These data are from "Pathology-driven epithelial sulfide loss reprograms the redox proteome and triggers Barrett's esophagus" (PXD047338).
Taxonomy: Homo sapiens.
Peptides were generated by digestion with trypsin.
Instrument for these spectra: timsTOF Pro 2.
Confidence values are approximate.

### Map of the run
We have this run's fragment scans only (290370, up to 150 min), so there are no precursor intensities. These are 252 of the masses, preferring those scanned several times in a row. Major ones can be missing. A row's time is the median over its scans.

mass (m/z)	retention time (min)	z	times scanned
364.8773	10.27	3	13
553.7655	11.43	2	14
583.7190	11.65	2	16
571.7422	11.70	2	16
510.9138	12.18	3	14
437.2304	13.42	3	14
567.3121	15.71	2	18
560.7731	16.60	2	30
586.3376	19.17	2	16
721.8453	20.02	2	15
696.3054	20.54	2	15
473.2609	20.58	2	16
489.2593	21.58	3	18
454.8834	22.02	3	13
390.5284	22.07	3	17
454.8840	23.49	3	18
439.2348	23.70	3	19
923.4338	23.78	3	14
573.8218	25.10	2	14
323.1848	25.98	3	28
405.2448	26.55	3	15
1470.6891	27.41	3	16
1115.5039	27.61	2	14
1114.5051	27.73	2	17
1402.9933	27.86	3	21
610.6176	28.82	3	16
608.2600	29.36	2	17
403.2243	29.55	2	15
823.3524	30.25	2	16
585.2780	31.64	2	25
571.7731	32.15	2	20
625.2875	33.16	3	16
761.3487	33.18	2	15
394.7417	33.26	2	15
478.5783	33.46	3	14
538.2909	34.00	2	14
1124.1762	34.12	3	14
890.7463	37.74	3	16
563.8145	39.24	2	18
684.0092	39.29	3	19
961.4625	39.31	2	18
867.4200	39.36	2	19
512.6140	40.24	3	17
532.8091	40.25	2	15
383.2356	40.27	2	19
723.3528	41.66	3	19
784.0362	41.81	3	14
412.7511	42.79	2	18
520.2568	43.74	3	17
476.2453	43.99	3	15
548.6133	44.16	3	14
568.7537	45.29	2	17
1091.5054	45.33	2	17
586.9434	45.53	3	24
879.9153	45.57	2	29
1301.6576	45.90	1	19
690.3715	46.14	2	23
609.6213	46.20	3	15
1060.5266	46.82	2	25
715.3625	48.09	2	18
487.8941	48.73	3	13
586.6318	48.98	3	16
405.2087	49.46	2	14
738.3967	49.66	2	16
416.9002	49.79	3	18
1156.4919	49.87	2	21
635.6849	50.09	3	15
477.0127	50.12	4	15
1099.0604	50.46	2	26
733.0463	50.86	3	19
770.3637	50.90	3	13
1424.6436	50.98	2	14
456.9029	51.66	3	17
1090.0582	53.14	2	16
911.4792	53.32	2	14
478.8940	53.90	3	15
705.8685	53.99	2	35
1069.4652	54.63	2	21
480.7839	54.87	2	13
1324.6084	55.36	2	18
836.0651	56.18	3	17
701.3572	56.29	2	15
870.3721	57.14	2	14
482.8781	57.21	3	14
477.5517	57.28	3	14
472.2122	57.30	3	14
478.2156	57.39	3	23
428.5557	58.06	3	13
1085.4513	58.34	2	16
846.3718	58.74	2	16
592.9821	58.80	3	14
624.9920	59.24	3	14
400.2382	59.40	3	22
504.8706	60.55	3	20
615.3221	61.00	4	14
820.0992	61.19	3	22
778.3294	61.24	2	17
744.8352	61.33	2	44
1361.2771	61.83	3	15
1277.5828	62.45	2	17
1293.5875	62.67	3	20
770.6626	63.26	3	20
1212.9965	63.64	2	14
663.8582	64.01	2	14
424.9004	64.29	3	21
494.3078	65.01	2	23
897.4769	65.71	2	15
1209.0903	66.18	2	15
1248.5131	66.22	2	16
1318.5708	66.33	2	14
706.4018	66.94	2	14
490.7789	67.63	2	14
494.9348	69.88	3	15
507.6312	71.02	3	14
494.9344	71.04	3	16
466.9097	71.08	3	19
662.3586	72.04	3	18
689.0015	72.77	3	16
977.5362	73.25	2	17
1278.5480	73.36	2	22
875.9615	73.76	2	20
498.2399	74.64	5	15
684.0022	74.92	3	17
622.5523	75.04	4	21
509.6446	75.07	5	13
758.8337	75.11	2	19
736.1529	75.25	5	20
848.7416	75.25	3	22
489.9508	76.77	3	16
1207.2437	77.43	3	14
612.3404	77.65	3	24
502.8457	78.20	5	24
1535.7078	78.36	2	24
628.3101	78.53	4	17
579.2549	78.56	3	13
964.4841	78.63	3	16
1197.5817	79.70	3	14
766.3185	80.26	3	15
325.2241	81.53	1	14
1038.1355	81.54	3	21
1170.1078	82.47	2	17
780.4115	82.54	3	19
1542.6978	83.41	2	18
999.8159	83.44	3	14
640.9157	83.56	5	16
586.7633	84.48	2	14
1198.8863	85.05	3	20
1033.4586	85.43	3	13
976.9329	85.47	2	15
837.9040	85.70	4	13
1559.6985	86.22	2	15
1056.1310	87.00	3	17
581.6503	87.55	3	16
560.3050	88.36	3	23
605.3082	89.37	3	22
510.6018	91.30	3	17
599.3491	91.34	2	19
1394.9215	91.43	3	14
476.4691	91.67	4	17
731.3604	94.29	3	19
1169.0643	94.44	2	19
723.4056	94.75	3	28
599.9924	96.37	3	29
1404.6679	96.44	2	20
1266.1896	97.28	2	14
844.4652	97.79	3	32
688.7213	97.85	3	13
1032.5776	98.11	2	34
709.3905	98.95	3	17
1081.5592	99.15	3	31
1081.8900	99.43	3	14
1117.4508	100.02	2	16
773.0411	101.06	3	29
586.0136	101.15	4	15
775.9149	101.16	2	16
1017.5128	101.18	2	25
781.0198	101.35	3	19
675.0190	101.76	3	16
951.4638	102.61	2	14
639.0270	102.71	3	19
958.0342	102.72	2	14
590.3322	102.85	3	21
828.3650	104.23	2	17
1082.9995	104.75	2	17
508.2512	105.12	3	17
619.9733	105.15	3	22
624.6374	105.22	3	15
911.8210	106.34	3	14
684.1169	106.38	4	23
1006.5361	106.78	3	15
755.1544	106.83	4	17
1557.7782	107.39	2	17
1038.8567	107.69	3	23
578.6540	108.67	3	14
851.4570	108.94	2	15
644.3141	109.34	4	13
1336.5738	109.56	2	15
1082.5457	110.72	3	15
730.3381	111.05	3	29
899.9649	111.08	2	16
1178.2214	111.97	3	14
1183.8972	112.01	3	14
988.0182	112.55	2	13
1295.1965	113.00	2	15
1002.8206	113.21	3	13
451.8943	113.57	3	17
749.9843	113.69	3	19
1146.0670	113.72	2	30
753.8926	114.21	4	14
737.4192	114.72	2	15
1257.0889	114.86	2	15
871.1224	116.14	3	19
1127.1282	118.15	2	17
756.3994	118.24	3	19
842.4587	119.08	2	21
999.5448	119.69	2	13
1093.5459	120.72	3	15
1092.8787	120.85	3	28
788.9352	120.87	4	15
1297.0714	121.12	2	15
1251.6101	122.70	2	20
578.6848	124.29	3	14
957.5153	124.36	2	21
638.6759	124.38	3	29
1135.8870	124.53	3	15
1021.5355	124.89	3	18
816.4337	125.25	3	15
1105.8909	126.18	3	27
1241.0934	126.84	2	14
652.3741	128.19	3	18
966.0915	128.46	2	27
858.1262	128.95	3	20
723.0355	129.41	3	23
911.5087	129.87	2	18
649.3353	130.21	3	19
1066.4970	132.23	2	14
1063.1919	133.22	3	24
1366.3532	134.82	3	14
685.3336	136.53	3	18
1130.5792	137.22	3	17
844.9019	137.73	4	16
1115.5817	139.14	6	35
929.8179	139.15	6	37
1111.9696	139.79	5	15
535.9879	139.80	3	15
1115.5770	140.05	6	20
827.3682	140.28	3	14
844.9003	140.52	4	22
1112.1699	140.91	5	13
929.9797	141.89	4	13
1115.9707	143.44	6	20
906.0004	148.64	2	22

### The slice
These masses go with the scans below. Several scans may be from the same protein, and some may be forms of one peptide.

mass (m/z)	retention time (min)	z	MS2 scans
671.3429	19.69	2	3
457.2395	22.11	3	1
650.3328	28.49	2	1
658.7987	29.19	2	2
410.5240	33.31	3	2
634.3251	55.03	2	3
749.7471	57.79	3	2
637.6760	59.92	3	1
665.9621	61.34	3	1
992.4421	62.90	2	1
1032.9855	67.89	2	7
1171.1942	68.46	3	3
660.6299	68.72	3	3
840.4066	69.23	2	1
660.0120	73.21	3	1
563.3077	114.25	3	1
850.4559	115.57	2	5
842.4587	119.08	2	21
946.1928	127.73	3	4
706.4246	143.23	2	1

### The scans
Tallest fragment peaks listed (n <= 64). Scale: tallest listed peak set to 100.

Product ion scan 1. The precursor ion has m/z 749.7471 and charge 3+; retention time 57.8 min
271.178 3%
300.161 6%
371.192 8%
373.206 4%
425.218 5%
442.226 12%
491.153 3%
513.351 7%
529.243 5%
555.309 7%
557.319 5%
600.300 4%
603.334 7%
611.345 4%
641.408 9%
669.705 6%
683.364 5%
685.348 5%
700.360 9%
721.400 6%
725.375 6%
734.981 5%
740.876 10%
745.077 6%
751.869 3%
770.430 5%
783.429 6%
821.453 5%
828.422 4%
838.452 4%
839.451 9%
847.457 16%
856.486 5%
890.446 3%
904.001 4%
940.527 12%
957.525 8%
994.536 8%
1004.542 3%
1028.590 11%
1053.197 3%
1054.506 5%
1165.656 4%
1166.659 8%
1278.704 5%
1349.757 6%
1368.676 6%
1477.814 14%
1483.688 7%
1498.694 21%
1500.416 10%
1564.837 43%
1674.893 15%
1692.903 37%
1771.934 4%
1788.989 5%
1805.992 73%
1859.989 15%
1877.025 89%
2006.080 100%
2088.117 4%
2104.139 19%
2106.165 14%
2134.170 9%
Best candidate: AAVEALQSQALHATSQQPLRK [0.99]
Source protein: Septin-8 (SEPTIN8, Q92599)
Annotation:
271.178 3% <none>
300.161 6% <none>
371.192 8% <b4>
373.206 4% <none>
425.218 5% <none>
442.226 12% <b5>
491.153 3% <none>
513.351 7% <y4>
529.243 5% <none>
555.309 7% <b6>
557.319 5% <none>
600.300 4% <none>
603.334 7% <none>
611.345 4% <none>
641.408 9% <y5>
669.705 6% <none>
683.364 5% <b7>
685.348 5% <none>
700.360 9% <none>
721.400 6% <none>
725.375 6% <none>
734.981 5% <none>
740.876 10% <none>
745.077 6% <none>
751.869 3% <none>
770.430 5% <none>
783.429 6% <none>
821.453 5% <none>
828.422 4% <none>
838.452 4% <y15-NH3(2+)>
839.451 9% <none>
847.457 16% <none>
856.486 5% <y7>
890.446 3% <none>
904.001 4% <none>
940.527 12% <y8-NH3>
957.525 8% <y8>
994.536 8% <y18-H2O(2+)>
1004.542 3% <none>
1028.590 11% <y9>
1053.197 3% <none>
1054.506 5% <none>
1165.656 4% <y10>
1166.659 8% <none>
1278.704 5% <y11>
1349.757 6% <y12>
1368.676 6% <none>
1477.814 14% <y13>
1483.688 7% <none>
1498.694 21% <none>
1500.416 10% <none>
1564.837 43% <y14>
1674.893 15% <y15-H2O>
1692.903 37% <y15>
1771.934 4% <none>
1788.989 5% <y16-NH3>
1805.992 73% <y16>
1859.989 15% <y17-NH3>
1877.025 89% <y17>
2006.080 100% <y18>
2088.117 4% <y19-NH3>
2104.139 19% <none>
2106.165 14% <none>
2134.170 9% <none>

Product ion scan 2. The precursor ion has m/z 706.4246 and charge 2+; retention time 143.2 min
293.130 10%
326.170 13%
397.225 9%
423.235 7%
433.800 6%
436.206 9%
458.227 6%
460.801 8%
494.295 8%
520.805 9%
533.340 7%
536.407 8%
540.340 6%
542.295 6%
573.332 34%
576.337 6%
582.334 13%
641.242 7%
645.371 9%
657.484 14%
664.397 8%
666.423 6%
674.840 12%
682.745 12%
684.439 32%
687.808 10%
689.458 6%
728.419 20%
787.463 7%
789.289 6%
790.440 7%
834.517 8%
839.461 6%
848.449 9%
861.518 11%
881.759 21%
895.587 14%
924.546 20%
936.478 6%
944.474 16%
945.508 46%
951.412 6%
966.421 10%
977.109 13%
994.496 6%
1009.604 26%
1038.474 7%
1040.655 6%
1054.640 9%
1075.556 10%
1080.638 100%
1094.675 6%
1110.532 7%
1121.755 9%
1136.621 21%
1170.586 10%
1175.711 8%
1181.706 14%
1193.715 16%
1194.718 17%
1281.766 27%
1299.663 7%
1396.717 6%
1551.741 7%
Best candidate: KLVFPVPLDALSL [0.90]
Source protein: Isoform B of Caspase-10 (CASP10, Q92851-2) (or a close relative)
Annotation:
293.130 10% <none>
326.170 13% <PLD internal>
397.225 9% <none>
423.235 7% <none>
433.800 6% <none>
436.206 9% <none>
458.227 6% <none>
460.801 8% <none>
494.295 8% <none>
520.805 9% <none>
533.340 7% <none>
536.407 8% <none>
540.340 6% <none>
542.295 6% <none>
573.332 34% <none>
576.337 6% <none>
582.334 13% <none>
641.242 7% <none>
645.371 9% <none>
657.484 14% <none>
664.397 8% <none>
666.423 6% <b6-H2O>
674.840 12% <none>
682.745 12% <none>
684.439 32% <b6>
687.808 10% <none>
689.458 6% <none>
728.419 20% <y7>
787.463 7% <none>
789.289 6% <none>
790.440 7% <none>
834.517 8% <none>
839.461 6% <none>
848.449 9% <none>
861.518 11% <none>
881.759 21% <none>
895.587 14% <none>
924.546 20% <y9>
936.478 6% <none>
944.474 16% <none>
945.508 46% <none>
951.412 6% <none>
966.421 10% <none>
977.109 13% <none>
994.496 6% <none>
1009.604 26% <b9>
1038.474 7% <none>
1040.655 6% <none>
1054.640 9% <none>
1075.556 10% <none>
1080.638 100% <b10>
1094.675 6% <none>
1110.532 7% <none>
1121.755 9% <none>
1136.621 21% <none>
1170.586 10% <none>
1175.711 8% <b11-H2O>
1181.706 14% <none>
1193.715 16% <b11>
1194.718 17% <b11 isotope>
1281.766 27% <none>
1299.663 7% <none>
1396.717 6% <none>
1551.741 7% <none>

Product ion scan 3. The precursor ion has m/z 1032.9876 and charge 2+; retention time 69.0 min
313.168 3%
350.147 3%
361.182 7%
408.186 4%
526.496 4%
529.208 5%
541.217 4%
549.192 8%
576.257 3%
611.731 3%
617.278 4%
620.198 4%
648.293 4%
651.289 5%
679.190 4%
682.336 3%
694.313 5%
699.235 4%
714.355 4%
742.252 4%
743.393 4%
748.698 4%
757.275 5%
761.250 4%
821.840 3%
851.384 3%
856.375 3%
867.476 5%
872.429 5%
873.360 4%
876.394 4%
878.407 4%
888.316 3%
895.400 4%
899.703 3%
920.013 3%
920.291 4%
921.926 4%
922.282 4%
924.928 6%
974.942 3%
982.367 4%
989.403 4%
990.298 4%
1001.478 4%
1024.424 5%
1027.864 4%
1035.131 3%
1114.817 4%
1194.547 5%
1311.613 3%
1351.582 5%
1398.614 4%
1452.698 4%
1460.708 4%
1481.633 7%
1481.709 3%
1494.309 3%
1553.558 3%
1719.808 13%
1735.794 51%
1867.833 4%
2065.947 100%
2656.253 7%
Best candidate: ESLPSTVSANSLYEPEGER [0.60]
Source protein: Arf-GAP with coiled-coil, ANK repeat and PH domain-containing protein 2 (ACAP2, Q15057), if the peptide is right
Annotation:
313.168 3% <none>
350.147 3% <none>
361.182 7% <y3>
408.186 4% <none>
526.496 4% <none>
529.208 5% <none>
541.217 4% <none>
549.192 8% <none>
576.257 3% <none>
611.731 3% <none>
617.278 4% <none>
620.198 4% <none>
648.293 4% <none>
651.289 5% <none>
679.190 4% <none>
682.336 3% <none>
694.313 5% <none>
699.235 4% <none>
714.355 4% <b7>
742.252 4% <none>
743.393 4% <none>
748.698 4% <none>
757.275 5% <none>
761.250 4% <none>
821.840 3% <none>
851.384 3% <none>
856.375 3% <none>
867.476 5% <none>
872.429 5% <b9>
873.360 4% <none>
876.394 4% <none>
878.407 4% <none>
888.316 3% <none>
895.400 4% <none>
899.703 3% <none>
920.013 3% <none>
920.291 4% <none>
921.926 4% <none>
922.282 4% <none>
924.928 6% <none>
974.942 3% <none>
982.367 4% <none>
989.403 4% <none>
990.298 4% <none>
1001.478 4% <none>
1024.424 5% <none>
1027.864 4% <none>
1035.131 3% <none>
1114.817 4% <none>
1194.547 5% <none>
1311.613 3% <none>
1351.582 5% <none>
1398.614 4% <none>
1452.698 4% <none>
1460.708 4% <b14-H2O>
1481.633 7% <none>
1481.709 3% <none>
1494.309 3% <none>
1553.558 3% <none>
1719.808 13% <none>
1735.794 51% <y16>
1867.833 4% <none>
2065.947 100% <none>
2656.253 7% <none>

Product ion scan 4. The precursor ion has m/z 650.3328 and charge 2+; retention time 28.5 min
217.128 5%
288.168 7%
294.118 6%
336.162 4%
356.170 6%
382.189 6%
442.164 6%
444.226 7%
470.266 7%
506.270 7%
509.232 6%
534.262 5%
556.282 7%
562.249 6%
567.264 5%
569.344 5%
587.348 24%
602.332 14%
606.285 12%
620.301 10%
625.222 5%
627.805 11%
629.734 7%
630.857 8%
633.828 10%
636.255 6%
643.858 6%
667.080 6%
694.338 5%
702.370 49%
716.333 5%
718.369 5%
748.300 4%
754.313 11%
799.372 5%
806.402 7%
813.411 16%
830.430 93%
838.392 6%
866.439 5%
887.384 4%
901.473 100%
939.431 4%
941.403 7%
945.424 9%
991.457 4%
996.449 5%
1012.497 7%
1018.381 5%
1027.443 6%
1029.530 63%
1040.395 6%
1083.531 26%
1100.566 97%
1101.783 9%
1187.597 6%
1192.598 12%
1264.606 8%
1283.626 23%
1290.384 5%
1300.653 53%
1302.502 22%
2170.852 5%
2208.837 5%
Best candidate: AQAQAQDAELVR [0.99]
Source protein: NEDD4-binding protein 3 (N4BP3, O15049)
Annotation:
217.128 5% <none>
288.168 7% <none>
294.118 6% <none>
336.162 4% <none>
356.170 6% <none>
382.189 6% <none>
442.164 6% <none>
444.226 7% <none>
470.266 7% <none>
506.270 7% <y9-H2O(2+)>
509.232 6% <none>
534.262 5% <none>
556.282 7% <none>
562.249 6% <none>
567.264 5% <none>
569.344 5% <y5-H2O>
587.348 24% <y5>
602.332 14% <none>
606.285 12% <none>
620.301 10% <none>
625.222 5% <none>
627.805 11% <none>
629.734 7% <none>
630.857 8% <none>
633.828 10% <none>
636.255 6% <none>
643.858 6% <none>
667.080 6% <none>
694.338 5% <none>
702.370 49% <y6>
716.333 5% <none>
718.369 5% <none>
748.300 4% <none>
754.313 11% <none>
799.372 5% <none>
806.402 7% <none>
813.411 16% <y7-NH3>
830.430 93% <y7>
838.392 6% <none>
866.439 5% <none>
887.384 4% <none>
901.473 100% <y8>
939.431 4% <none>
941.403 7% <none>
945.424 9% <none>
991.457 4% <none>
996.449 5% <none>
1012.497 7% <y9-NH3>
1018.381 5% <none>
1027.443 6% <none>
1029.530 63% <y9>
1040.395 6% <none>
1083.531 26% <y10-NH3>
1100.566 97% <y10>
1101.783 9% <none>
1187.597 6% <none>
1192.598 12% <none>
1264.606 8% <none>
1283.626 23% <none>
1290.384 5% <none>
1300.653 53% <none>
1302.502 22% <none>
2170.852 5% <none>
2208.837 5% <none>

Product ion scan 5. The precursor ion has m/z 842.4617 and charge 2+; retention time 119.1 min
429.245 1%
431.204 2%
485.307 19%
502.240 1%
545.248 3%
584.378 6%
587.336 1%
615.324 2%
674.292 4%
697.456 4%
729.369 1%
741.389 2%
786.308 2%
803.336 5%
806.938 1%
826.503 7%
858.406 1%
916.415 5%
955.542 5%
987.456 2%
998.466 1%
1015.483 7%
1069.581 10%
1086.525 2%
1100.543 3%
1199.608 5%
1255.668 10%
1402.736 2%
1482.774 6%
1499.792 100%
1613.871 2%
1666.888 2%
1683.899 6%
Best candidate: ALPFWNEEIVPQIK [0.99]
Source protein: Phosphoglycerate mutase 1 (PGAM1, P18669) (or a close relative)
Annotation:
429.245 1% <b4>
431.204 2% <PFW internal>
485.307 19% <y4>
502.240 1% <none>
545.248 3% <PFWN internal>
584.378 6% <y5>
587.336 1% <a5>
615.324 2% <b5>
674.292 4% <PFWNE internal>
697.456 4% <y6>
729.369 1% <b6>
741.389 2% <y12-H2O(2+)>
786.308 2% <none>
803.336 5% <PFWNEE internal>
806.938 1% <y13(2+)>
826.503 7% <y7>
858.406 1% <b7>
916.415 5% <none>
955.542 5% <y8>
987.456 2% <b8>
998.466 1% <none>
1015.483 7% <none>
1069.581 10% <y9>
1086.525 2% <none>
1100.543 3% <b9>
1199.608 5% <b10>
1255.668 10% <y10>
1402.736 2% <y11>
1482.774 6% <y12-NH3>
1499.792 100% <y12>
1613.871 2% <none>
1666.888 2% <none>
1683.899 6% <precursor>

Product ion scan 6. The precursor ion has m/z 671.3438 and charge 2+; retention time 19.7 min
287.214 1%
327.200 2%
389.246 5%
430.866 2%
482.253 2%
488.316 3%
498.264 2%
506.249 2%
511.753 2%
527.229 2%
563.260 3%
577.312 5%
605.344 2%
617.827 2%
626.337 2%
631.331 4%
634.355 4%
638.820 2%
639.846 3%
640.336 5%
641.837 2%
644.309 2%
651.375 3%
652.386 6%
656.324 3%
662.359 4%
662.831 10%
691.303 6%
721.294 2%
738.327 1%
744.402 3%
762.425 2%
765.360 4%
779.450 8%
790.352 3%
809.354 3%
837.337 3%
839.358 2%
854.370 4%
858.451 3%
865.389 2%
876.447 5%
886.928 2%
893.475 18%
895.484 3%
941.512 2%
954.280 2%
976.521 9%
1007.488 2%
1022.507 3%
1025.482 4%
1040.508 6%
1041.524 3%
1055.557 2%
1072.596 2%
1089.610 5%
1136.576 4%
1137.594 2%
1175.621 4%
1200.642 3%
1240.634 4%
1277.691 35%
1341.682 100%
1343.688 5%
Best candidate: TSLM[Oxidation]NQYVNKK [0.99]
Source protein: Ras-related protein Rab-7a (RAB7A, P51149)
Annotation:
287.214 1% <none>
327.200 2% <none>
389.246 5% <y3>
430.866 2% <none>
482.253 2% <none>
488.316 3% <y4>
498.264 2% <none>
506.249 2% <none>
511.753 2% <none>
527.229 2% <none>
563.260 3% <b5>
577.312 5% <y9(2+)>
605.344 2% <none>
617.827 2% <none>
626.337 2% <none>
631.331 4% <none>
634.355 4% <y5-NH3>
638.820 2% <none>
639.846 3% <none>
640.336 5% <none>
641.837 2% <none>
644.309 2% <none>
651.375 3% <y5>
652.386 6% <none>
656.324 3% <none>
662.359 4% <none>
662.831 10% <precursor-NH3(2+)>
691.303 6% <b6>
721.294 2% <none>
738.327 1% <none>
744.402 3% <none>
762.425 2% <y6-NH3>
765.360 4% <none>
779.450 8% <y6>
790.352 3% <none>
809.354 3% <none>
837.337 3% <b7-NH3>
839.358 2% <none>
854.370 4% <b7>
858.451 3% <none>
865.389 2% <none>
876.447 5% <y7-NH3>
886.928 2% <none>
893.475 18% <y7>
895.484 3% <none>
941.512 2% <none>
954.280 2% <none>
976.521 9% <y8-CH4SO>
1007.488 2% <none>
1022.507 3% <none>
1025.482 4% <none>
1040.508 6% <y8>
1041.524 3% <none>
1055.557 2% <none>
1072.596 2% <none>
1089.610 5% <none>
1136.576 4% <y9-NH3>
1137.594 2% <none>
1175.621 4% <none>
1200.642 3% <none>
1240.634 4% <y10>
1277.691 35% <none>
1341.682 100% <precursor>
1343.688 5% <none>

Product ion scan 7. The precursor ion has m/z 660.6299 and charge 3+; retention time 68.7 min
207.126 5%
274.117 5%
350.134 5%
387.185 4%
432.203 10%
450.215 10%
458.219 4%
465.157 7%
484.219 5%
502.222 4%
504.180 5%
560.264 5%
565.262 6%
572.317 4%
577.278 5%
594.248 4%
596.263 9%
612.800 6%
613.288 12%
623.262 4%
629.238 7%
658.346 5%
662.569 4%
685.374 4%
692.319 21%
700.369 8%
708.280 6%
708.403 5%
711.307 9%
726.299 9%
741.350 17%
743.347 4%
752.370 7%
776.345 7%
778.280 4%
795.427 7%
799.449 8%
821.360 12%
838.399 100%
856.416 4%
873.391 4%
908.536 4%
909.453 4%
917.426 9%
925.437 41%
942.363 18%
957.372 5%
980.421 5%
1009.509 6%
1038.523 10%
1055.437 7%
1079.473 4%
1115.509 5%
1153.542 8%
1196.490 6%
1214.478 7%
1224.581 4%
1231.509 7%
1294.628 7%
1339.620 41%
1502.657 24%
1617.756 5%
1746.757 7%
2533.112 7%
Best candidate: FSGWYDADLSPAGHEEAK [0.99]
Source protein: Phosphoglycerate mutase 1 (PGAM1, P18669)
Annotation:
207.126 5% <none>
274.117 5% <b3-H2O>
350.134 5% <YDA internal>
387.185 4% <ADLS internal>
432.203 10% <none>
450.215 10% <none>
458.219 4% <y4-H2O>
465.157 7% <YDAD internal>
484.219 5% <none>
502.222 4% <none>
504.180 5% <none>
560.264 5% <none>
565.262 6% <none>
572.317 4% <none>
577.278 5% <y11(2+)>
594.248 4% <none>
596.263 9% <y5-NH3>
612.800 6% <y12(2+)>
613.288 12% <y5>
623.262 4% <b5-H2O>
629.238 7% <none>
658.346 5% <none>
662.569 4% <none>
685.374 4% <none>
692.319 21% <none>
700.369 8% <none>
708.280 6% <none>
708.403 5% <none>
711.307 9% <none>
726.299 9% <none>
741.350 17% <y7>
743.347 4% <none>
752.370 7% <none>
776.345 7% <none>
778.280 4% <none>
795.427 7% <none>
799.449 8% <none>
821.360 12% <none>
838.399 100% <y8>
856.416 4% <none>
873.391 4% <y16(2+)>
908.536 4% <none>
909.453 4% <none>
917.426 9% <none>
925.437 41% <y9>
942.363 18% <b8>
957.372 5% <none>
980.421 5% <none>
1009.509 6% <none>
1038.523 10% <y10>
1055.437 7% <b9>
1079.473 4% <none>
1115.509 5% <none>
1153.542 8% <y11>
1196.490 6% <none>
1214.478 7% <none>
1224.581 4% <y12>
1231.509 7% <none>
1294.628 7% <none>
1339.620 41% <y13>
1502.657 24% <y14>
1617.756 5% <none>
1746.757 7% <none>
2533.112 7% <none>

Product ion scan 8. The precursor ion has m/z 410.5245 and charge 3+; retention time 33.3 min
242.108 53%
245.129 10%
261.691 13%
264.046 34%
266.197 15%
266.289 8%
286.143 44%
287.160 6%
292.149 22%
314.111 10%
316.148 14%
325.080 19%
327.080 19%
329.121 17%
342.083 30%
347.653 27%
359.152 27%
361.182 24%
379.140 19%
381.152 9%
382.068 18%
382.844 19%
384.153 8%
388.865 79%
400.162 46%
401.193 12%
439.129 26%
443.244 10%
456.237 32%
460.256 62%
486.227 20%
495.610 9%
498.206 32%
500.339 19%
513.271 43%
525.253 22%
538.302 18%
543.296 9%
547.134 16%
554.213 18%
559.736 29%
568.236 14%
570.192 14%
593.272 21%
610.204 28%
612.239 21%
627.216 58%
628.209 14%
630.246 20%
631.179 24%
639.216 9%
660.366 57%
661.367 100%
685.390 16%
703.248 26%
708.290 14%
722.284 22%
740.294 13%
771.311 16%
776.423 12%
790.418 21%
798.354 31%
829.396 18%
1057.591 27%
Best candidate: [Acetyl]-M[Oxidation]ENHSIEGVR [0.90]
Source protein: Pre-mRNA-processing factor 39 (PRPF39, Q86UA1)
Annotation:
242.108 53% <none>
245.129 10% <none>
261.691 13% <none>
264.046 34% <none>
266.197 15% <none>
266.289 8% <none>
286.143 44% <none>
287.160 6% <none>
292.149 22% <none>
314.111 10% <none>
316.148 14% <none>
325.080 19% <none>
327.080 19% <none>
329.121 17% <b5(2+)>
342.083 30% <none>
347.653 27% <none>
359.152 27% <none>
361.182 24% <none>
379.140 19% <none>
381.152 9% <none>
382.068 18% <none>
382.844 19% <none>
384.153 8% <none>
388.865 79% <none>
400.162 46% <none>
401.193 12% <none>
439.129 26% <none>
443.244 10% <none>
456.237 32% <y8(2+)>
460.256 62% <y4>
486.227 20% <none>
495.610 9% <none>
498.206 32% <none>
500.339 19% <none>
513.271 43% <none>
525.253 22% <none>
538.302 18% <none>
543.296 9% <none>
547.134 16% <none>
554.213 18% <none>
559.736 29% <none>
568.236 14% <none>
570.192 14% <b4>
593.272 21% <none>
610.204 28% <none>
612.239 21% <none>
627.216 58% <none>
628.209 14% <none>
630.246 20% <none>
631.179 24% <none>
639.216 9% <b5-H2O>
660.366 57% <y6>
661.367 100% <none>
685.390 16% <none>
703.248 26% <none>
708.290 14% <none>
722.284 22% <none>
740.294 13% <none>
771.311 16% <none>
776.423 12% <none>
790.418 21% <none>
798.354 31% <none>
829.396 18% <none>
1057.591 27% <none>

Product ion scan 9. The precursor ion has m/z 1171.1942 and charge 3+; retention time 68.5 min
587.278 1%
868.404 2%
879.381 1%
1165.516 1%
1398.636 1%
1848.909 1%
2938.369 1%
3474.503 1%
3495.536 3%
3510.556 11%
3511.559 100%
Best candidate: SNDSGIQQSSDDGRESLPSTVSANSLYEPEGER [0.60]
Source protein: Arf-GAP with coiled-coil, ANK repeat and PH domain-containing protein 2 (ACAP2, Q15057), if the peptide is right
Annotation:
587.278 1% <y5>
868.404 2% <y16(2+)>
879.381 1% <y7>
1165.516 1% <precursor-NH3(3+)>
1398.636 1% <b27(2+)>
1848.909 1% <y17>
2938.369 1% <y27>
3474.503 1% <none>
3495.536 3% <none>
3510.556 11% <none>
3511.559 100% <precursor>

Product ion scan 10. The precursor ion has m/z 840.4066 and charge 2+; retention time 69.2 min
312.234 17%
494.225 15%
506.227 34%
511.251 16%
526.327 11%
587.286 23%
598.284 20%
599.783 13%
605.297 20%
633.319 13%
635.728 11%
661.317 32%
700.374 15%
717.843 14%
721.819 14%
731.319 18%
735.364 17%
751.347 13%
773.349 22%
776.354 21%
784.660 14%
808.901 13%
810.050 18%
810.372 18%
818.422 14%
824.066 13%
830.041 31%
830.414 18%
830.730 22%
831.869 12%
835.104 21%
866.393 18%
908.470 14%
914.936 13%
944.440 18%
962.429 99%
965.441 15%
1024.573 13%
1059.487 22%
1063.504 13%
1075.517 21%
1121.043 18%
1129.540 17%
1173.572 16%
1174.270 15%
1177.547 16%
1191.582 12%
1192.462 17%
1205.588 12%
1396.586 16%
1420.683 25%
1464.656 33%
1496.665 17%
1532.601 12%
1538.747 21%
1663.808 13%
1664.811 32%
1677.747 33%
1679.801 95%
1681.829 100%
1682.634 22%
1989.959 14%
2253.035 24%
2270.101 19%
Best candidate: LVTM[Dioxidation]QIWDTAGQER [0.40]
Source protein: Ras-related protein Rab-7a (RAB7A, P51149), if the peptide is right
Annotation:
312.234 17% <none>
494.225 15% <none>
506.227 34% <none>
511.251 16% <none>
526.327 11% <none>
587.286 23% <b5-H2O>
598.284 20% <none>
599.783 13% <none>
605.297 20% <b5>
633.319 13% <none>
635.728 11% <none>
661.317 32% <y6>
700.374 15% <b6-H2O>
717.843 14% <none>
721.819 14% <none>
731.319 18% <none>
735.364 17% <none>
751.347 13% <none>
773.349 22% <none>
776.354 21% <y7>
784.660 14% <none>
808.901 13% <none>
810.050 18% <none>
810.372 18% <none>
818.422 14% <none>
824.066 13% <none>
830.041 31% <none>
830.414 18% <none>
830.730 22% <none>
831.869 12% <none>
835.104 21% <none>
866.393 18% <none>
908.470 14% <none>
914.936 13% <none>
944.440 18% <none>
962.429 99% <y8>
965.441 15% <none>
1024.573 13% <none>
1059.487 22% <none>
1063.504 13% <none>
1075.517 21% <y9>
1121.043 18% <none>
1129.540 17% <none>
1173.572 16% <b10-H2O>
1174.270 15% <none>
1177.547 16% <none>
1191.582 12% <b10>
1192.462 17% <none>
1205.588 12% <none>
1396.586 16% <none>
1420.683 25% <none>
1464.656 33% <none>
1496.665 17% <none>
1532.601 12% <none>
1538.747 21% <none>
1663.808 13% <none>
1664.811 32% <none>
1677.747 33% <none>
1679.801 95% <precursor>
1681.829 100% <none>
1682.634 22% <none>
1989.959 14% <none>
2253.035 24% <none>
2270.101 19% <none>

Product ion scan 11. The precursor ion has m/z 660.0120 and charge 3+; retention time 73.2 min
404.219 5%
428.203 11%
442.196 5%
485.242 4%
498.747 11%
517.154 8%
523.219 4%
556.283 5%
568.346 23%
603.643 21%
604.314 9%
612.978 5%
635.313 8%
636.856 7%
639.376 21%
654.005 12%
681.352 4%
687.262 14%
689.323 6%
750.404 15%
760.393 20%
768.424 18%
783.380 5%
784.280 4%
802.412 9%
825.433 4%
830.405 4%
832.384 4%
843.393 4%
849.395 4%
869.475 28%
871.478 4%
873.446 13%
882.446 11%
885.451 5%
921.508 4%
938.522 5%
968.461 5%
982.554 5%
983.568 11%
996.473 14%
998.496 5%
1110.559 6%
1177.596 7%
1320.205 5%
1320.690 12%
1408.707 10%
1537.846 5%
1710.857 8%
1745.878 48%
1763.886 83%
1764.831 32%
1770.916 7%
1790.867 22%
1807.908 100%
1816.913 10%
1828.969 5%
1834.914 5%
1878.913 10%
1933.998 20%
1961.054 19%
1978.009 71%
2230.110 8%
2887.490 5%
Best candidate: VAPEEHPTLLTEAPLNPK, carrying a sodium ion in place of a proton (+21.982 Da) at an undetermined site [0.40]
Source protein: Actin, alpha cardiac muscle 1 (ACTC1, P68032) (or a close relative), if the peptide is right
Annotation:
404.219 5% <none>
428.203 11% <none>
442.196 5% <b8(2+)>
485.242 4% <none>
498.747 11% <b9(2+)>
517.154 8% <none>
523.219 4% <none>
556.283 5% <none>
568.346 23% <y5>
603.643 21% <none>
604.314 9% <none>
612.978 5% <none>
635.313 8% <none>
636.856 7% <none>
639.376 21% <y6>
654.005 12% <precursor-H2O(3+)>
681.352 4% <none>
687.262 14% <none>
689.323 6% <none>
750.404 15% <y7-H2O>
760.393 20% <none>
768.424 18% <y7>
783.380 5% <none>
784.280 4% <none>
802.412 9% <none>
825.433 4% <none>
830.405 4% <none>
832.384 4% <none>
843.393 4% <none>
849.395 4% <none>
869.475 28% <y8>
871.478 4% <none>
873.446 13% <none>
882.446 11% <none>
885.451 5% <none>
921.508 4% <none>
938.522 5% <none>
968.461 5% <none>
982.554 5% <y9>
983.568 11% <none>
996.473 14% <b9>
998.496 5% <none>
1110.559 6% <none>
1177.596 7% <none>
1320.205 5% <none>
1320.690 12% <none>
1408.707 10% <none>
1537.846 5% <none>
1710.857 8% <y15>
1745.878 48% <none>
1763.886 83% <none>
1764.831 32% <none>
1770.916 7% <none>
1790.867 22% <y16-NH3>
1807.908 100% <y16>
1816.913 10% <none>
1828.969 5% <none>
1834.914 5% <none>
1878.913 10% <none>
1933.998 20% <none>
1961.054 19% <none>
1978.009 71% <precursor>
2230.110 8% <none>
2887.490 5% <none>

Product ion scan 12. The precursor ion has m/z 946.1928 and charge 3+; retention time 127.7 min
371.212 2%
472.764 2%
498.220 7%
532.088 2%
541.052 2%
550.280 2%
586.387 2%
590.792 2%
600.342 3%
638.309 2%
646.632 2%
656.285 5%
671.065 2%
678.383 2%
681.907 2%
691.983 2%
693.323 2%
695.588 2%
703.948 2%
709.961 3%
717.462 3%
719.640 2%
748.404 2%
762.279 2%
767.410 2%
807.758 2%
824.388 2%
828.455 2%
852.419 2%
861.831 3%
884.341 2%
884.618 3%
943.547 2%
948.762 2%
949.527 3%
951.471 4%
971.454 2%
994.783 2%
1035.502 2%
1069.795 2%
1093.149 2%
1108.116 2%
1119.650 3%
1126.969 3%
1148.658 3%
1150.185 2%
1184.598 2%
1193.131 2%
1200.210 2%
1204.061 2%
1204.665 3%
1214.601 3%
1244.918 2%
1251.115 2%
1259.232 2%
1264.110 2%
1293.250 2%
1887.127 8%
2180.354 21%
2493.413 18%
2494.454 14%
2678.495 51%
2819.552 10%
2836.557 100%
Best candidate: ASPSPTDPVVPAVPIGPPPAGFRDILLR [0.60]
Source protein: Pyruvate carboxylase, mitochondrial (PC, P11498), if the peptide is right
Annotation:
371.212 2% <none>
472.764 2% <none>
498.220 7% <PSPTD internal>
532.088 2% <none>
541.052 2% <none>
550.280 2% <none>
586.387 2% <none>
590.792 2% <none>
600.342 3% <none>
638.309 2% <none>
646.632 2% <none>
656.285 5% <b7>
671.065 2% <none>
678.383 2% <none>
681.907 2% <none>
691.983 2% <none>
693.323 2% <none>
695.588 2% <none>
703.948 2% <none>
709.961 3% <none>
717.462 3% <none>
719.640 2% <none>
748.404 2% <none>
762.279 2% <none>
767.410 2% <none>
807.758 2% <none>
824.388 2% <none>
828.455 2% <none>
852.419 2% <b9>
861.831 3% <none>
884.341 2% <none>
884.618 3% <none>
943.547 2% <y18(2+)>
948.762 2% <none>
949.527 3% <none>
951.471 4% <b10>
971.454 2% <none>
994.783 2% <none>
1035.502 2% <none>
1069.795 2% <none>
1093.149 2% <none>
1108.116 2% <none>
1119.650 3% <none>
1126.969 3% <none>
1148.658 3% <y22(2+)>
1150.185 2% <none>
1184.598 2% <none>
1193.131 2% <none>
1200.210 2% <none>
1204.061 2% <none>
1204.665 3% <none>
1214.601 3% <none>
1244.918 2% <none>
1251.115 2% <none>
1259.232 2% <none>
1264.110 2% <none>
1293.250 2% <none>
1887.127 8% <none>
2180.354 21% <none>
2493.413 18% <none>
2494.454 14% <y24>
2678.495 51% <y26>
2819.552 10% <none>
2836.557 100% <precursor>

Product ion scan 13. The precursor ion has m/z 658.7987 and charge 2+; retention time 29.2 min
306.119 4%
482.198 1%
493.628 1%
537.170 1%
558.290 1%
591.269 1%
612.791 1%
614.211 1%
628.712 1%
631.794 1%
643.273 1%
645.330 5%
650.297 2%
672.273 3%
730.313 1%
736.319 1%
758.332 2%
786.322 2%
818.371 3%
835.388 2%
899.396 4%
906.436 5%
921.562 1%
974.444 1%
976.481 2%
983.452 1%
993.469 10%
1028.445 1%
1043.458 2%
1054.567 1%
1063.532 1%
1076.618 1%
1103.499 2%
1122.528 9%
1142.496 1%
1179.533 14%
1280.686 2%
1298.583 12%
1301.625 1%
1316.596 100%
Best candidate: HGESAW[Trp->Kynurenin]NLENR [0.90]
Source protein: Phosphoglycerate mutase 1 (PGAM1, P18669)
Annotation:
306.119 4% <b3-H2O>
482.198 1% <b5>
493.628 1% <none>
537.170 1% <none>
558.290 1% <none>
591.269 1% <none>
612.791 1% <none>
614.211 1% <none>
628.712 1% <none>
631.794 1% <none>
643.273 1% <none>
645.330 5% <y5>
650.297 2% <precursor-NH3(2+)>
672.273 3% <b6>
730.313 1% <none>
736.319 1% <none>
758.332 2% <none>
786.322 2% <b7>
818.371 3% <y6-NH3>
835.388 2% <none>
899.396 4% <b8>
906.436 5% <y7>
921.562 1% <none>
974.444 1% <none>
976.481 2% <none>
983.452 1% <none>
993.469 10% <y8>
1028.445 1% <b9>
1043.458 2% <none>
1054.567 1% <none>
1063.532 1% <none>
1076.618 1% <none>
1103.499 2% <none>
1122.528 9% <y9>
1142.496 1% <b10>
1179.533 14% <y10>
1280.686 2% <none>
1298.583 12% <none>
1301.625 1% <none>
1316.596 100% <precursor>

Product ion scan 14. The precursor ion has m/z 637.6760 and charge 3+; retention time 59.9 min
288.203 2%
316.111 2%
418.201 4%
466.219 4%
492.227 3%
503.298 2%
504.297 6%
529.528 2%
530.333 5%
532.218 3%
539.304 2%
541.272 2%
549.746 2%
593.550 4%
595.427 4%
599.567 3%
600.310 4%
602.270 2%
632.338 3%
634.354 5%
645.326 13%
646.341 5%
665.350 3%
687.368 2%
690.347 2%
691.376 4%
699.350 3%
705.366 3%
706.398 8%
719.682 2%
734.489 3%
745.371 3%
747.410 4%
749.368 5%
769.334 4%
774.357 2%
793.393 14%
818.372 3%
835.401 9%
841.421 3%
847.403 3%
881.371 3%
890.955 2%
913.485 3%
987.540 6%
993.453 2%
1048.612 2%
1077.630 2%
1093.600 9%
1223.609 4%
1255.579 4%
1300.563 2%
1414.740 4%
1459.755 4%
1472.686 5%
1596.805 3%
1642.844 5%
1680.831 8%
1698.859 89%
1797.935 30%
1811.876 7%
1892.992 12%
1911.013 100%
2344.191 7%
Best candidate: LVLIRHGESAW[Trp->Kynurenin]NLENR [0.90]
Source protein: Phosphoglycerate mutase 1 (PGAM1, P18669)
Annotation:
288.203 2% <none>
316.111 2% <none>
418.201 4% <y3>
466.219 4% <none>
492.227 3% <none>
503.298 2% <b9(2+)>
504.297 6% <none>
529.528 2% <none>
530.333 5% <none>
532.218 3% <none>
539.304 2% <none>
541.272 2% <none>
549.746 2% <none>
593.550 4% <none>
595.427 4% <b5>
599.567 3% <none>
600.310 4% <none>
602.270 2% <none>
632.338 3% <none>
634.354 5% <none>
645.326 13% <y5>
646.341 5% <none>
665.350 3% <none>
687.368 2% <none>
690.347 2% <none>
691.376 4% <none>
699.350 3% <none>
705.366 3% <none>
706.398 8% <none>
719.682 2% <none>
734.489 3% <none>
745.371 3% <none>
747.410 4% <b13(2+)>
749.368 5% <none>
769.334 4% <none>
774.357 2% <none>
793.393 14% <y13(2+)>
818.372 3% <y6-NH3>
835.401 9% <y6>
841.421 3% <y14-NH3(2+)>
847.403 3% <none>
881.371 3% <none>
890.955 2% <y15-NH3(2+)>
913.485 3% <none>
987.540 6% <none>
993.453 2% <y8>
1048.612 2% <none>
1077.630 2% <none>
1093.600 9% <none>
1223.609 4% <none>
1255.579 4% <none>
1300.563 2% <none>
1414.740 4% <none>
1459.755 4% <none>
1472.686 5% <y12>
1596.805 3% <none>
1642.844 5% <none>
1680.831 8% <y14-H2O>
1698.859 89% <y14>
1797.935 30% <y15>
1811.876 7% <none>
1892.992 12% <none>
1911.013 100% <precursor>
2344.191 7% <none>

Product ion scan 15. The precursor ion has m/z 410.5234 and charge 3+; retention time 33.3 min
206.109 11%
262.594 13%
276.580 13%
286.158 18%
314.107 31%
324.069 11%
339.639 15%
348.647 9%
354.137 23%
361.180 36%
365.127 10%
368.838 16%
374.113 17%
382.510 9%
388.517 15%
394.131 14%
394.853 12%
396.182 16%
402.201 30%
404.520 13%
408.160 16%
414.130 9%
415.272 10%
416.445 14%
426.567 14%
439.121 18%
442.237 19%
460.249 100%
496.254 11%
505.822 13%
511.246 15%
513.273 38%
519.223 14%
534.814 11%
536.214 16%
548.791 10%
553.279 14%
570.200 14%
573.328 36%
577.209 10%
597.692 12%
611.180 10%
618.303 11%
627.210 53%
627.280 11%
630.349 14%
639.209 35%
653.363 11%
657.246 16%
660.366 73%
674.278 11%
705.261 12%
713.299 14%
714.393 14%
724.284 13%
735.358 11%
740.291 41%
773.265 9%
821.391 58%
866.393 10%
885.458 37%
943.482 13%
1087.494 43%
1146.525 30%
The same precursor as scan 8 and at about the same time. Shared peaks include that scan's b4, y4 and y6.
Best candidate: [Acetyl]-M[Oxidation]ENHSIEGVR [0.90]
Source protein: Pre-mRNA-processing factor 39 (PRPF39, Q86UA1)
Annotation:
206.109 11% <none>
262.594 13% <none>
276.580 13% <none>
286.158 18% <none>
314.107 31% <none>
324.069 11% <none>
339.639 15% <none>
348.647 9% <none>
354.137 23% <none>
361.180 36% <none>
365.127 10% <none>
368.838 16% <none>
374.113 17% <none>
382.510 9% <none>
388.517 15% <none>
394.131 14% <none>
394.853 12% <none>
396.182 16% <none>
402.201 30% <none>
404.520 13% <precursor-H2O(3+)>
408.160 16% <none>
414.130 9% <none>
415.272 10% <none>
416.445 14% <none>
426.567 14% <none>
439.121 18% <none>
442.237 19% <y4-H2O>
460.249 100% <y4>
496.254 11% <none>
505.822 13% <none>
511.246 15% <none>
513.273 38% <none>
519.223 14% <b9-H2O(2+)>
534.814 11% <none>
536.214 16% <none>
548.791 10% <none>
553.279 14% <none>
570.200 14% <b4>
573.328 36% <y5>
577.209 10% <none>
597.692 12% <none>
611.180 10% <none>
618.303 11% <none>
627.210 53% <none>
627.280 11% <none>
630.349 14% <none>
639.209 35% <b5-H2O>
653.363 11% <none>
657.246 16% <none>
660.366 73% <y6>
674.278 11% <none>
705.261 12% <none>
713.299 14% <none>
714.393 14% <none>
724.284 13% <none>
735.358 11% <none>
740.291 41% <none>
773.265 9% <none>
821.391 58% <none>
866.393 10% <none>
885.458 37% <none>
943.482 13% <none>
1087.494 43% <none>
1146.525 30% <none>

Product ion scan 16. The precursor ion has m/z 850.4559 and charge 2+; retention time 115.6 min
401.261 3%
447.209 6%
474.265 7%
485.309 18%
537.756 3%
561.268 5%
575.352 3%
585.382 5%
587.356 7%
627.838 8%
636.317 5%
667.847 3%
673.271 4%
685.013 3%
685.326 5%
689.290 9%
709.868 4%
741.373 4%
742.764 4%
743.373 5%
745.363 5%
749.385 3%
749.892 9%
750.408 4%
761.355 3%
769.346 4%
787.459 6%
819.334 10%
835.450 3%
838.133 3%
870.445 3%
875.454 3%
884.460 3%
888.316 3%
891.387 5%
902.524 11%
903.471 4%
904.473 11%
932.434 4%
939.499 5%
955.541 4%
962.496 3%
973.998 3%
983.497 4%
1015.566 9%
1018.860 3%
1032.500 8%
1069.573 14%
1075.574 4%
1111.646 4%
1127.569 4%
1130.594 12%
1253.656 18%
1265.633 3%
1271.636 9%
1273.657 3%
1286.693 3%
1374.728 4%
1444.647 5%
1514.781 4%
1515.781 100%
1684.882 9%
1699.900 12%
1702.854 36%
Best candidate: ALPFW[Oxidation]NEEIVPQIK [0.40]
Source protein: Phosphoglycerate mutase 1 (PGAM1, P18669) (or a close relative), if the peptide is right
Annotation:
401.261 3% <none>
447.209 6% <none>
474.265 7% <none>
485.309 18% <y4>
537.756 3% <none>
561.268 5% <none>
575.352 3% <none>
585.382 5% <none>
587.356 7% <none>
627.838 8% <none>
636.317 5% <none>
667.847 3% <none>
673.271 4% <none>
685.013 3% <none>
685.326 5% <none>
689.290 9% <none>
709.868 4% <y11(2+)>
741.373 4% <none>
742.764 4% <none>
743.373 5% <none>
745.363 5% <b6>
749.385 3% <y12-H2O(2+)>
749.892 9% <none>
750.408 4% <none>
761.355 3% <none>
769.346 4% <none>
787.459 6% <none>
819.334 10% <none>
835.450 3% <none>
838.133 3% <none>
870.445 3% <none>
875.454 3% <none>
884.460 3% <none>
888.316 3% <none>
891.387 5% <none>
902.524 11% <none>
903.471 4% <none>
904.473 11% <none>
932.434 4% <none>
939.499 5% <none>
955.541 4% <y8>
962.496 3% <none>
973.998 3% <none>
983.497 4% <none>
1015.566 9% <none>
1018.860 3% <none>
1032.500 8% <none>
1069.573 14% <none>
1075.574 4% <none>
1111.646 4% <none>
1127.569 4% <none>
1130.594 12% <none>
1253.656 18% <y10-H2O>
1265.633 3% <none>
1271.636 9% <none>
1273.657 3% <none>
1286.693 3% <none>
1374.728 4% <none>
1444.647 5% <none>
1514.781 4% <none>
1515.781 100% <y12>
1684.882 9% <none>
1699.900 12% <precursor>
1702.854 36% <none>

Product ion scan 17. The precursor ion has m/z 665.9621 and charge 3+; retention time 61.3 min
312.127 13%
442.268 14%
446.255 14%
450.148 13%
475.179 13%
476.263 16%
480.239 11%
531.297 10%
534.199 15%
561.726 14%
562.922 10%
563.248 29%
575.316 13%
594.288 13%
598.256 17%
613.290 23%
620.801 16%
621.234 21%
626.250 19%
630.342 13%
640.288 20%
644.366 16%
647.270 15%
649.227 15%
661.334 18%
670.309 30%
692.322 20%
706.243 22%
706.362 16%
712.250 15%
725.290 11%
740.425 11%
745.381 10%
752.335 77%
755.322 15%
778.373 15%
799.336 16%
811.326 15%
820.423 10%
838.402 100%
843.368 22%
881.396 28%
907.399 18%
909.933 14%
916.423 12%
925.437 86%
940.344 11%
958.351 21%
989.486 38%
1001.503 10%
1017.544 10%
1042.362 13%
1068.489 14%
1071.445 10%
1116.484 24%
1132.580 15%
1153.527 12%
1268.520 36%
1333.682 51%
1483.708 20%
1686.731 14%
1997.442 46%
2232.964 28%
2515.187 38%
Best candidate: FSGW[Oxidation]YDADLSPAGHEEAK [0.35]
Source protein: Phosphoglycerate mutase 1 (PGAM1, P18669), if the peptide is right
Annotation:
312.127 13% <none>
442.268 14% <none>
446.255 14% <none>
450.148 13% <none>
475.179 13% <none>
476.263 16% <none>
480.239 11% <none>
531.297 10% <none>
534.199 15% <none>
561.726 14% <none>
562.922 10% <none>
563.248 29% <none>
575.316 13% <none>
594.288 13% <none>
598.256 17% <none>
613.290 23% <y5>
620.801 16% <none>
621.234 21% <none>
626.250 19% <none>
630.342 13% <none>
640.288 20% <none>
644.366 16% <none>
647.270 15% <none>
649.227 15% <none>
661.334 18% <none>
670.309 30% <y6>
692.322 20% <none>
706.243 22% <none>
706.362 16% <none>
712.250 15% <none>
725.290 11% <none>
740.425 11% <none>
745.381 10% <none>
752.335 77% <none>
755.322 15% <none>
778.373 15% <none>
799.336 16% <none>
811.326 15% <none>
820.423 10% <none>
838.402 100% <y8>
843.368 22% <none>
881.396 28% <y16(2+)>
907.399 18% <none>
909.933 14% <none>
916.423 12% <none>
925.437 86% <y9>
940.344 11% <b8-H2O>
958.351 21% <b8>
989.486 38% <none>
1001.503 10% <none>
1017.544 10% <none>
1042.362 13% <none>
1068.489 14% <none>
1071.445 10% <b9>
1116.484 24% <none>
1132.580 15% <none>
1153.527 12% <y11>
1268.520 36% <none>
1333.682 51% <none>
1483.708 20% <none>
1686.731 14% <y15-H2O>
1997.442 46% <none>
2232.964 28% <none>
2515.187 38% <none>

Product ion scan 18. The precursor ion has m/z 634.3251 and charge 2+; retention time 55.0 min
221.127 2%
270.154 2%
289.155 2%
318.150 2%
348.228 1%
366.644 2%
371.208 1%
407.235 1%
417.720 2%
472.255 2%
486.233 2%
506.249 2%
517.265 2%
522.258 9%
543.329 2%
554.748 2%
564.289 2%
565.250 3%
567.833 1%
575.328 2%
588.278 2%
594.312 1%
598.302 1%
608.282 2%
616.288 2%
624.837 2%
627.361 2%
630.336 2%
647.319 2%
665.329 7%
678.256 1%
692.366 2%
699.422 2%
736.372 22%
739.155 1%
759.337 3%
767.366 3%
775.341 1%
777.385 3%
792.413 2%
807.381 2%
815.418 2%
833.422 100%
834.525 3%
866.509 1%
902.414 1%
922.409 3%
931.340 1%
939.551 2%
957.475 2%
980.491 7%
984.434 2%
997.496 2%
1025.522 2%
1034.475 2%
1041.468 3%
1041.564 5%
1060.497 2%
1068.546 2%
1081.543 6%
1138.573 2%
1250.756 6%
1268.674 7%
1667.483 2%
Best candidate: VSTFPAGSFQAR [0.90]
Source protein: Nectin-4 (NECTIN4, Q96NY8)
Annotation:
221.127 2% <none>
270.154 2% <none>
289.155 2% <none>
318.150 2% <none>
348.228 1% <none>
366.644 2% <none>
371.208 1% <none>
407.235 1% <none>
417.720 2% <none>
472.255 2% <none>
486.233 2% <none>
506.249 2% <none>
517.265 2% <none>
522.258 9% <none>
543.329 2% <none>
554.748 2% <none>
564.289 2% <none>
565.250 3% <none>
567.833 1% <none>
575.328 2% <none>
588.278 2% <PAGSFQ internal>
594.312 1% <none>
598.302 1% <none>
608.282 2% <none>
616.288 2% <none>
624.837 2% <none>
627.361 2% <none>
630.336 2% <none>
647.319 2% <y6-H2O>
665.329 7% <y6>
678.256 1% <none>
692.366 2% <none>
699.422 2% <none>
736.372 22% <y7>
739.155 1% <none>
759.337 3% <none>
767.366 3% <none>
775.341 1% <none>
777.385 3% <none>
792.413 2% <none>
807.381 2% <none>
815.418 2% <y8-H2O>
833.422 100% <y8>
834.525 3% <none>
866.509 1% <none>
902.414 1% <none>
922.409 3% <none>
931.340 1% <none>
939.551 2% <none>
957.475 2% <none>
980.491 7% <y9>
984.434 2% <none>
997.496 2% <none>
1025.522 2% <none>
1034.475 2% <none>
1041.468 3% <none>
1041.564 5% <none>
1060.497 2% <none>
1068.546 2% <none>
1081.543 6% <y10>
1138.573 2% <none>
1250.756 6% <none>
1268.674 7% <none>
1667.483 2% <none>

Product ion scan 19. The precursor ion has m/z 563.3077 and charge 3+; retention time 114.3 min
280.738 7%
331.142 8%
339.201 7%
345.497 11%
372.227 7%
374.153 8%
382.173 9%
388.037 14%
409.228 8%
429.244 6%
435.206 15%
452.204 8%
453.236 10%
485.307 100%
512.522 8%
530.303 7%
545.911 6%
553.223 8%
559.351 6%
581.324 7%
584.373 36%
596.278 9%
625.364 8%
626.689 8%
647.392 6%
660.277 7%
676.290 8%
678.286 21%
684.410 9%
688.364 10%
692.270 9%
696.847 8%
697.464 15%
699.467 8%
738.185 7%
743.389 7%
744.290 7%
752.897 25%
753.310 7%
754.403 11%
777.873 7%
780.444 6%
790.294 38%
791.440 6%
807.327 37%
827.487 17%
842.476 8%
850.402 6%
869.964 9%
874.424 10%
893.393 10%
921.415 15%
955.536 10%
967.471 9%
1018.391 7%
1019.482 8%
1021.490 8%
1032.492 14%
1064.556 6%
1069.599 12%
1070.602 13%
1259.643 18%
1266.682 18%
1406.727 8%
Relative to scan 5, the neutral mass is about 3.99 Da heavier. Shared peaks include scan 5's b4, y4, y5, y6, y8 and y9. Moved by the same mass: that scan's y10 to 1259.643, y11 to 1406.727.
Best candidate: ALPFW[Trp->Kynurenin]NEEIVPQIK [0.90]
Source protein: Phosphoglycerate mutase 1 (PGAM1, P18669) (or a close relative)
Annotation:
280.738 7% <none>
331.142 8% <none>
339.201 7% <PQI internal>
345.497 11% <none>
372.227 7% <none>
374.153 8% <none>
382.173 9% <none>
388.037 14% <none>
409.228 8% <none>
429.244 6% <b4>
435.206 15% <none>
452.204 8% <none>
453.236 10% <none>
485.307 100% <y4>
512.522 8% <none>
530.303 7% <none>
545.911 6% <none>
553.223 8% <none>
559.351 6% <none>
581.324 7% <none>
584.373 36% <y5>
596.278 9% <none>
625.364 8% <none>
626.689 8% <none>
647.392 6% <none>
660.277 7% <none>
676.290 8% <none>
678.286 21% <PFW[Trp->Kynurenin]NE internal>
684.410 9% <none>
688.364 10% <none>
692.270 9% <none>
696.847 8% <none>
697.464 15% <y6>
699.467 8% <none>
738.185 7% <none>
743.389 7% <y12-H2O(2+)>
744.290 7% <none>
752.897 25% <none>
753.310 7% <none>
754.403 11% <none>
777.873 7% <none>
780.444 6% <none>
790.294 38% <none>
791.440 6% <none>
807.327 37% <PFW[Trp->Kynurenin]NEE internal>
827.487 17% <none>
842.476 8% <none>
850.402 6% <none>
869.964 9% <none>
874.424 10% <none>
893.393 10% <none>
921.415 15% <none>
955.536 10% <y8>
967.471 9% <none>
1018.391 7% <none>
1019.482 8% <none>
1021.490 8% <none>
1032.492 14% <none>
1064.556 6% <none>
1069.599 12% <y9>
1070.602 13% <y9 isotope>
1259.643 18% <y10>
1266.682 18% <none>
1406.727 8% <y11>

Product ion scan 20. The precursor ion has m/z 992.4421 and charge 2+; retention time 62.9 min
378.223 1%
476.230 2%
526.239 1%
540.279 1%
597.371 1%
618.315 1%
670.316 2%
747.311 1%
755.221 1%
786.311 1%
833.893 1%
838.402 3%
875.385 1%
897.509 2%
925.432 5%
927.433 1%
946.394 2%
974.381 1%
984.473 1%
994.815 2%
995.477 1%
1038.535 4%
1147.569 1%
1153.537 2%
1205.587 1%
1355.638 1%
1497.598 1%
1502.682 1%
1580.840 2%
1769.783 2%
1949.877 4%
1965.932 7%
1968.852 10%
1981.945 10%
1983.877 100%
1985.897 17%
Best candidate: FSGW[Trp->Kynurenin]YDADLSPAGHEEAK [0.40]
Source protein: Phosphoglycerate mutase 1 (PGAM1, P18669), if the peptide is right
Annotation:
378.223 1% <none>
476.230 2% <y4>
526.239 1% <none>
540.279 1% <none>
597.371 1% <none>
618.315 1% <none>
670.316 2% <y6>
747.311 1% <none>
755.221 1% <none>
786.311 1% <none>
833.893 1% <none>
838.402 3% <y8>
875.385 1% <y16(2+)>
897.509 2% <none>
925.432 5% <y9>
927.433 1% <none>
946.394 2% <none>
974.381 1% <none>
984.473 1% <none>
994.815 2% <none>
995.477 1% <none>
1038.535 4% <y10>
1147.569 1% <none>
1153.537 2% <y11>
1205.587 1% <none>
1355.638 1% <none>
1497.598 1% <none>
1502.682 1% <y14>
1580.840 2% <none>
1769.783 2% <none>
1949.877 4% <none>
1965.932 7% <none>
1968.852 10% <none>
1981.945 10% <none>
1983.877 100% <none>
1985.897 17% <none>

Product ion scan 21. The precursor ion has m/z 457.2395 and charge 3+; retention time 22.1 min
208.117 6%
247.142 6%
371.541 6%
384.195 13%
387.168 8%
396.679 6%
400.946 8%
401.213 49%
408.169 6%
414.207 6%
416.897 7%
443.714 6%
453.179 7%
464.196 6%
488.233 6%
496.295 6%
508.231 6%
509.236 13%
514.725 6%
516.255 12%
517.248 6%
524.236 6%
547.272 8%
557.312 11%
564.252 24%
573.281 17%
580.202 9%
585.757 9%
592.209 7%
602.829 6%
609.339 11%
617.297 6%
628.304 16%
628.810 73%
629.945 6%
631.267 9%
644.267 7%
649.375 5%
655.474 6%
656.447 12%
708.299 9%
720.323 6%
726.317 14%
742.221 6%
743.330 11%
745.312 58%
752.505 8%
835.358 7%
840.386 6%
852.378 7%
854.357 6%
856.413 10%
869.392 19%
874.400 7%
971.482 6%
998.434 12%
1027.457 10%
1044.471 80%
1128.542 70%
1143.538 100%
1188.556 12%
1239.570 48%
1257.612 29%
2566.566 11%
Best candidate: ILVGNKNDDPER [0.99]
Source protein: Ras-related protein Rab-35 (RAB35, Q15286)
Annotation:
208.117 6% <none>
247.142 6% <none>
371.541 6% <none>
384.195 13% <none>
387.168 8% <none>
396.679 6% <none>
400.946 8% <none>
401.213 49% <y3>
408.169 6% <none>
414.207 6% <GNKN internal>
416.897 7% <none>
443.714 6% <none>
453.179 7% <none>
464.196 6% <none>
488.233 6% <none>
496.295 6% <none>
508.231 6% <none>
509.236 13% <none>
514.725 6% <none>
516.255 12% <none>
517.248 6% <none>
524.236 6% <none>
547.272 8% <none>
557.312 11% <none>
564.252 24% <none>
573.281 17% <none>
580.202 9% <none>
585.757 9% <none>
592.209 7% <none>
602.829 6% <none>
609.339 11% <none>
617.297 6% <none>
628.304 16% <none>
628.810 73% <y11(2+)>
629.945 6% <none>
631.267 9% <y5>
644.267 7% <none>
649.375 5% <none>
655.474 6% <none>
656.447 12% <none>
708.299 9% <none>
720.323 6% <none>
726.317 14% <none>
742.221 6% <none>
743.330 11% <none>
745.312 58% <y6>
752.505 8% <none>
835.358 7% <none>
840.386 6% <none>
852.378 7% <none>
854.357 6% <none>
856.413 10% <none>
869.392 19% <none>
874.400 7% <none>
971.482 6% <none>
998.434 12% <none>
1027.457 10% <none>
1044.471 80% <y9>
1128.542 70% <none>
1143.538 100% <y10>
1188.556 12% <none>
1239.570 48% <none>
1257.612 29% <none>
2566.566 11% <none>

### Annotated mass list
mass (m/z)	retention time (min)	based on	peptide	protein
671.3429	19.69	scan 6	TSLM[Oxidation]NQYVNKK	RAB7A
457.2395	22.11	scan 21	ILVGNKNDDPER	RAB35
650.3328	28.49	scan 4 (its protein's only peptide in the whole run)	AQAQAQDAELVR	N4BP3 (rests on one peptide)
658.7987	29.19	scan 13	HGESAW[Trp->Kynurenin]NLENR	PGAM1
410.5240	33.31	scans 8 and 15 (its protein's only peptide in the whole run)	[Acetyl]-M[Oxidation]ENHSIEGVR	PRPF39 (rests on one peptide)
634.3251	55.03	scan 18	VSTFPAGSFQAR	NECTIN4
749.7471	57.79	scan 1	AAVEALQSQALHATSQQPLRK	SEPTIN8
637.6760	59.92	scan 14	LVLIRHGESAW[Trp->Kynurenin]NLENR	PGAM1
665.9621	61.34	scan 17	FSGW[Oxidation]YDADLSPAGHEEAK (only a guess)	PGAM1, if the peptide is right
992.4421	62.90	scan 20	FSGW[Trp->Kynurenin]YDADLSPAGHEEAK (only a guess)	PGAM1, if the peptide is right
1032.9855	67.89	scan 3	ESLPSTVSANSLYEPEGER (uncertain)	ACAP2, if the peptide is right
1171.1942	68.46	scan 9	SNDSGIQQSSDDGRESLPSTVSANSLYEPEGER (uncertain)	ACAP2, if the peptide is right
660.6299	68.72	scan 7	FSGWYDADLSPAGHEEAK	PGAM1
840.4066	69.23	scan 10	LVTM[Dioxidation]QIWDTAGQER (only a guess)	RAB7A, if the peptide is right
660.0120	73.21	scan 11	VAPEEHPTLLTEAPLNPK + a sodium ion in place of a proton (+21.982 Da) (site open) (only a guess)	ACTC1 (or a close relative), if the peptide is right
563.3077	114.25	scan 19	ALPFW[Trp->Kynurenin]NEEIVPQIK	PGAM1 (or a close relative)
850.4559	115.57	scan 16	ALPFW[Oxidation]NEEIVPQIK (only a guess)	PGAM1 (or a close relative), if the peptide is right
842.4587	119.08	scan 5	ALPFWNEEIVPQIK	PGAM1 (or a close relative)
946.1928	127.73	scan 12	ASPSPTDPVVPAVPIGPPPAGFRDILLR (uncertain)	PC, if the peptide is right
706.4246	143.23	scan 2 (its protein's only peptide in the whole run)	KLVFPVPLDALSL	CASP10 (or a close relative) (rests on one peptide)

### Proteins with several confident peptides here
- Scans 5, 7, 13, 14 and 19: 4 peptides of Phosphoglycerate mutase 1 (PGAM1, P18669). These scans cover residues 6-39 and 163-176 of its 254 residues. 1 of the peptides could also come from a close relative. Scans 16, 17 and 20 may belong here too.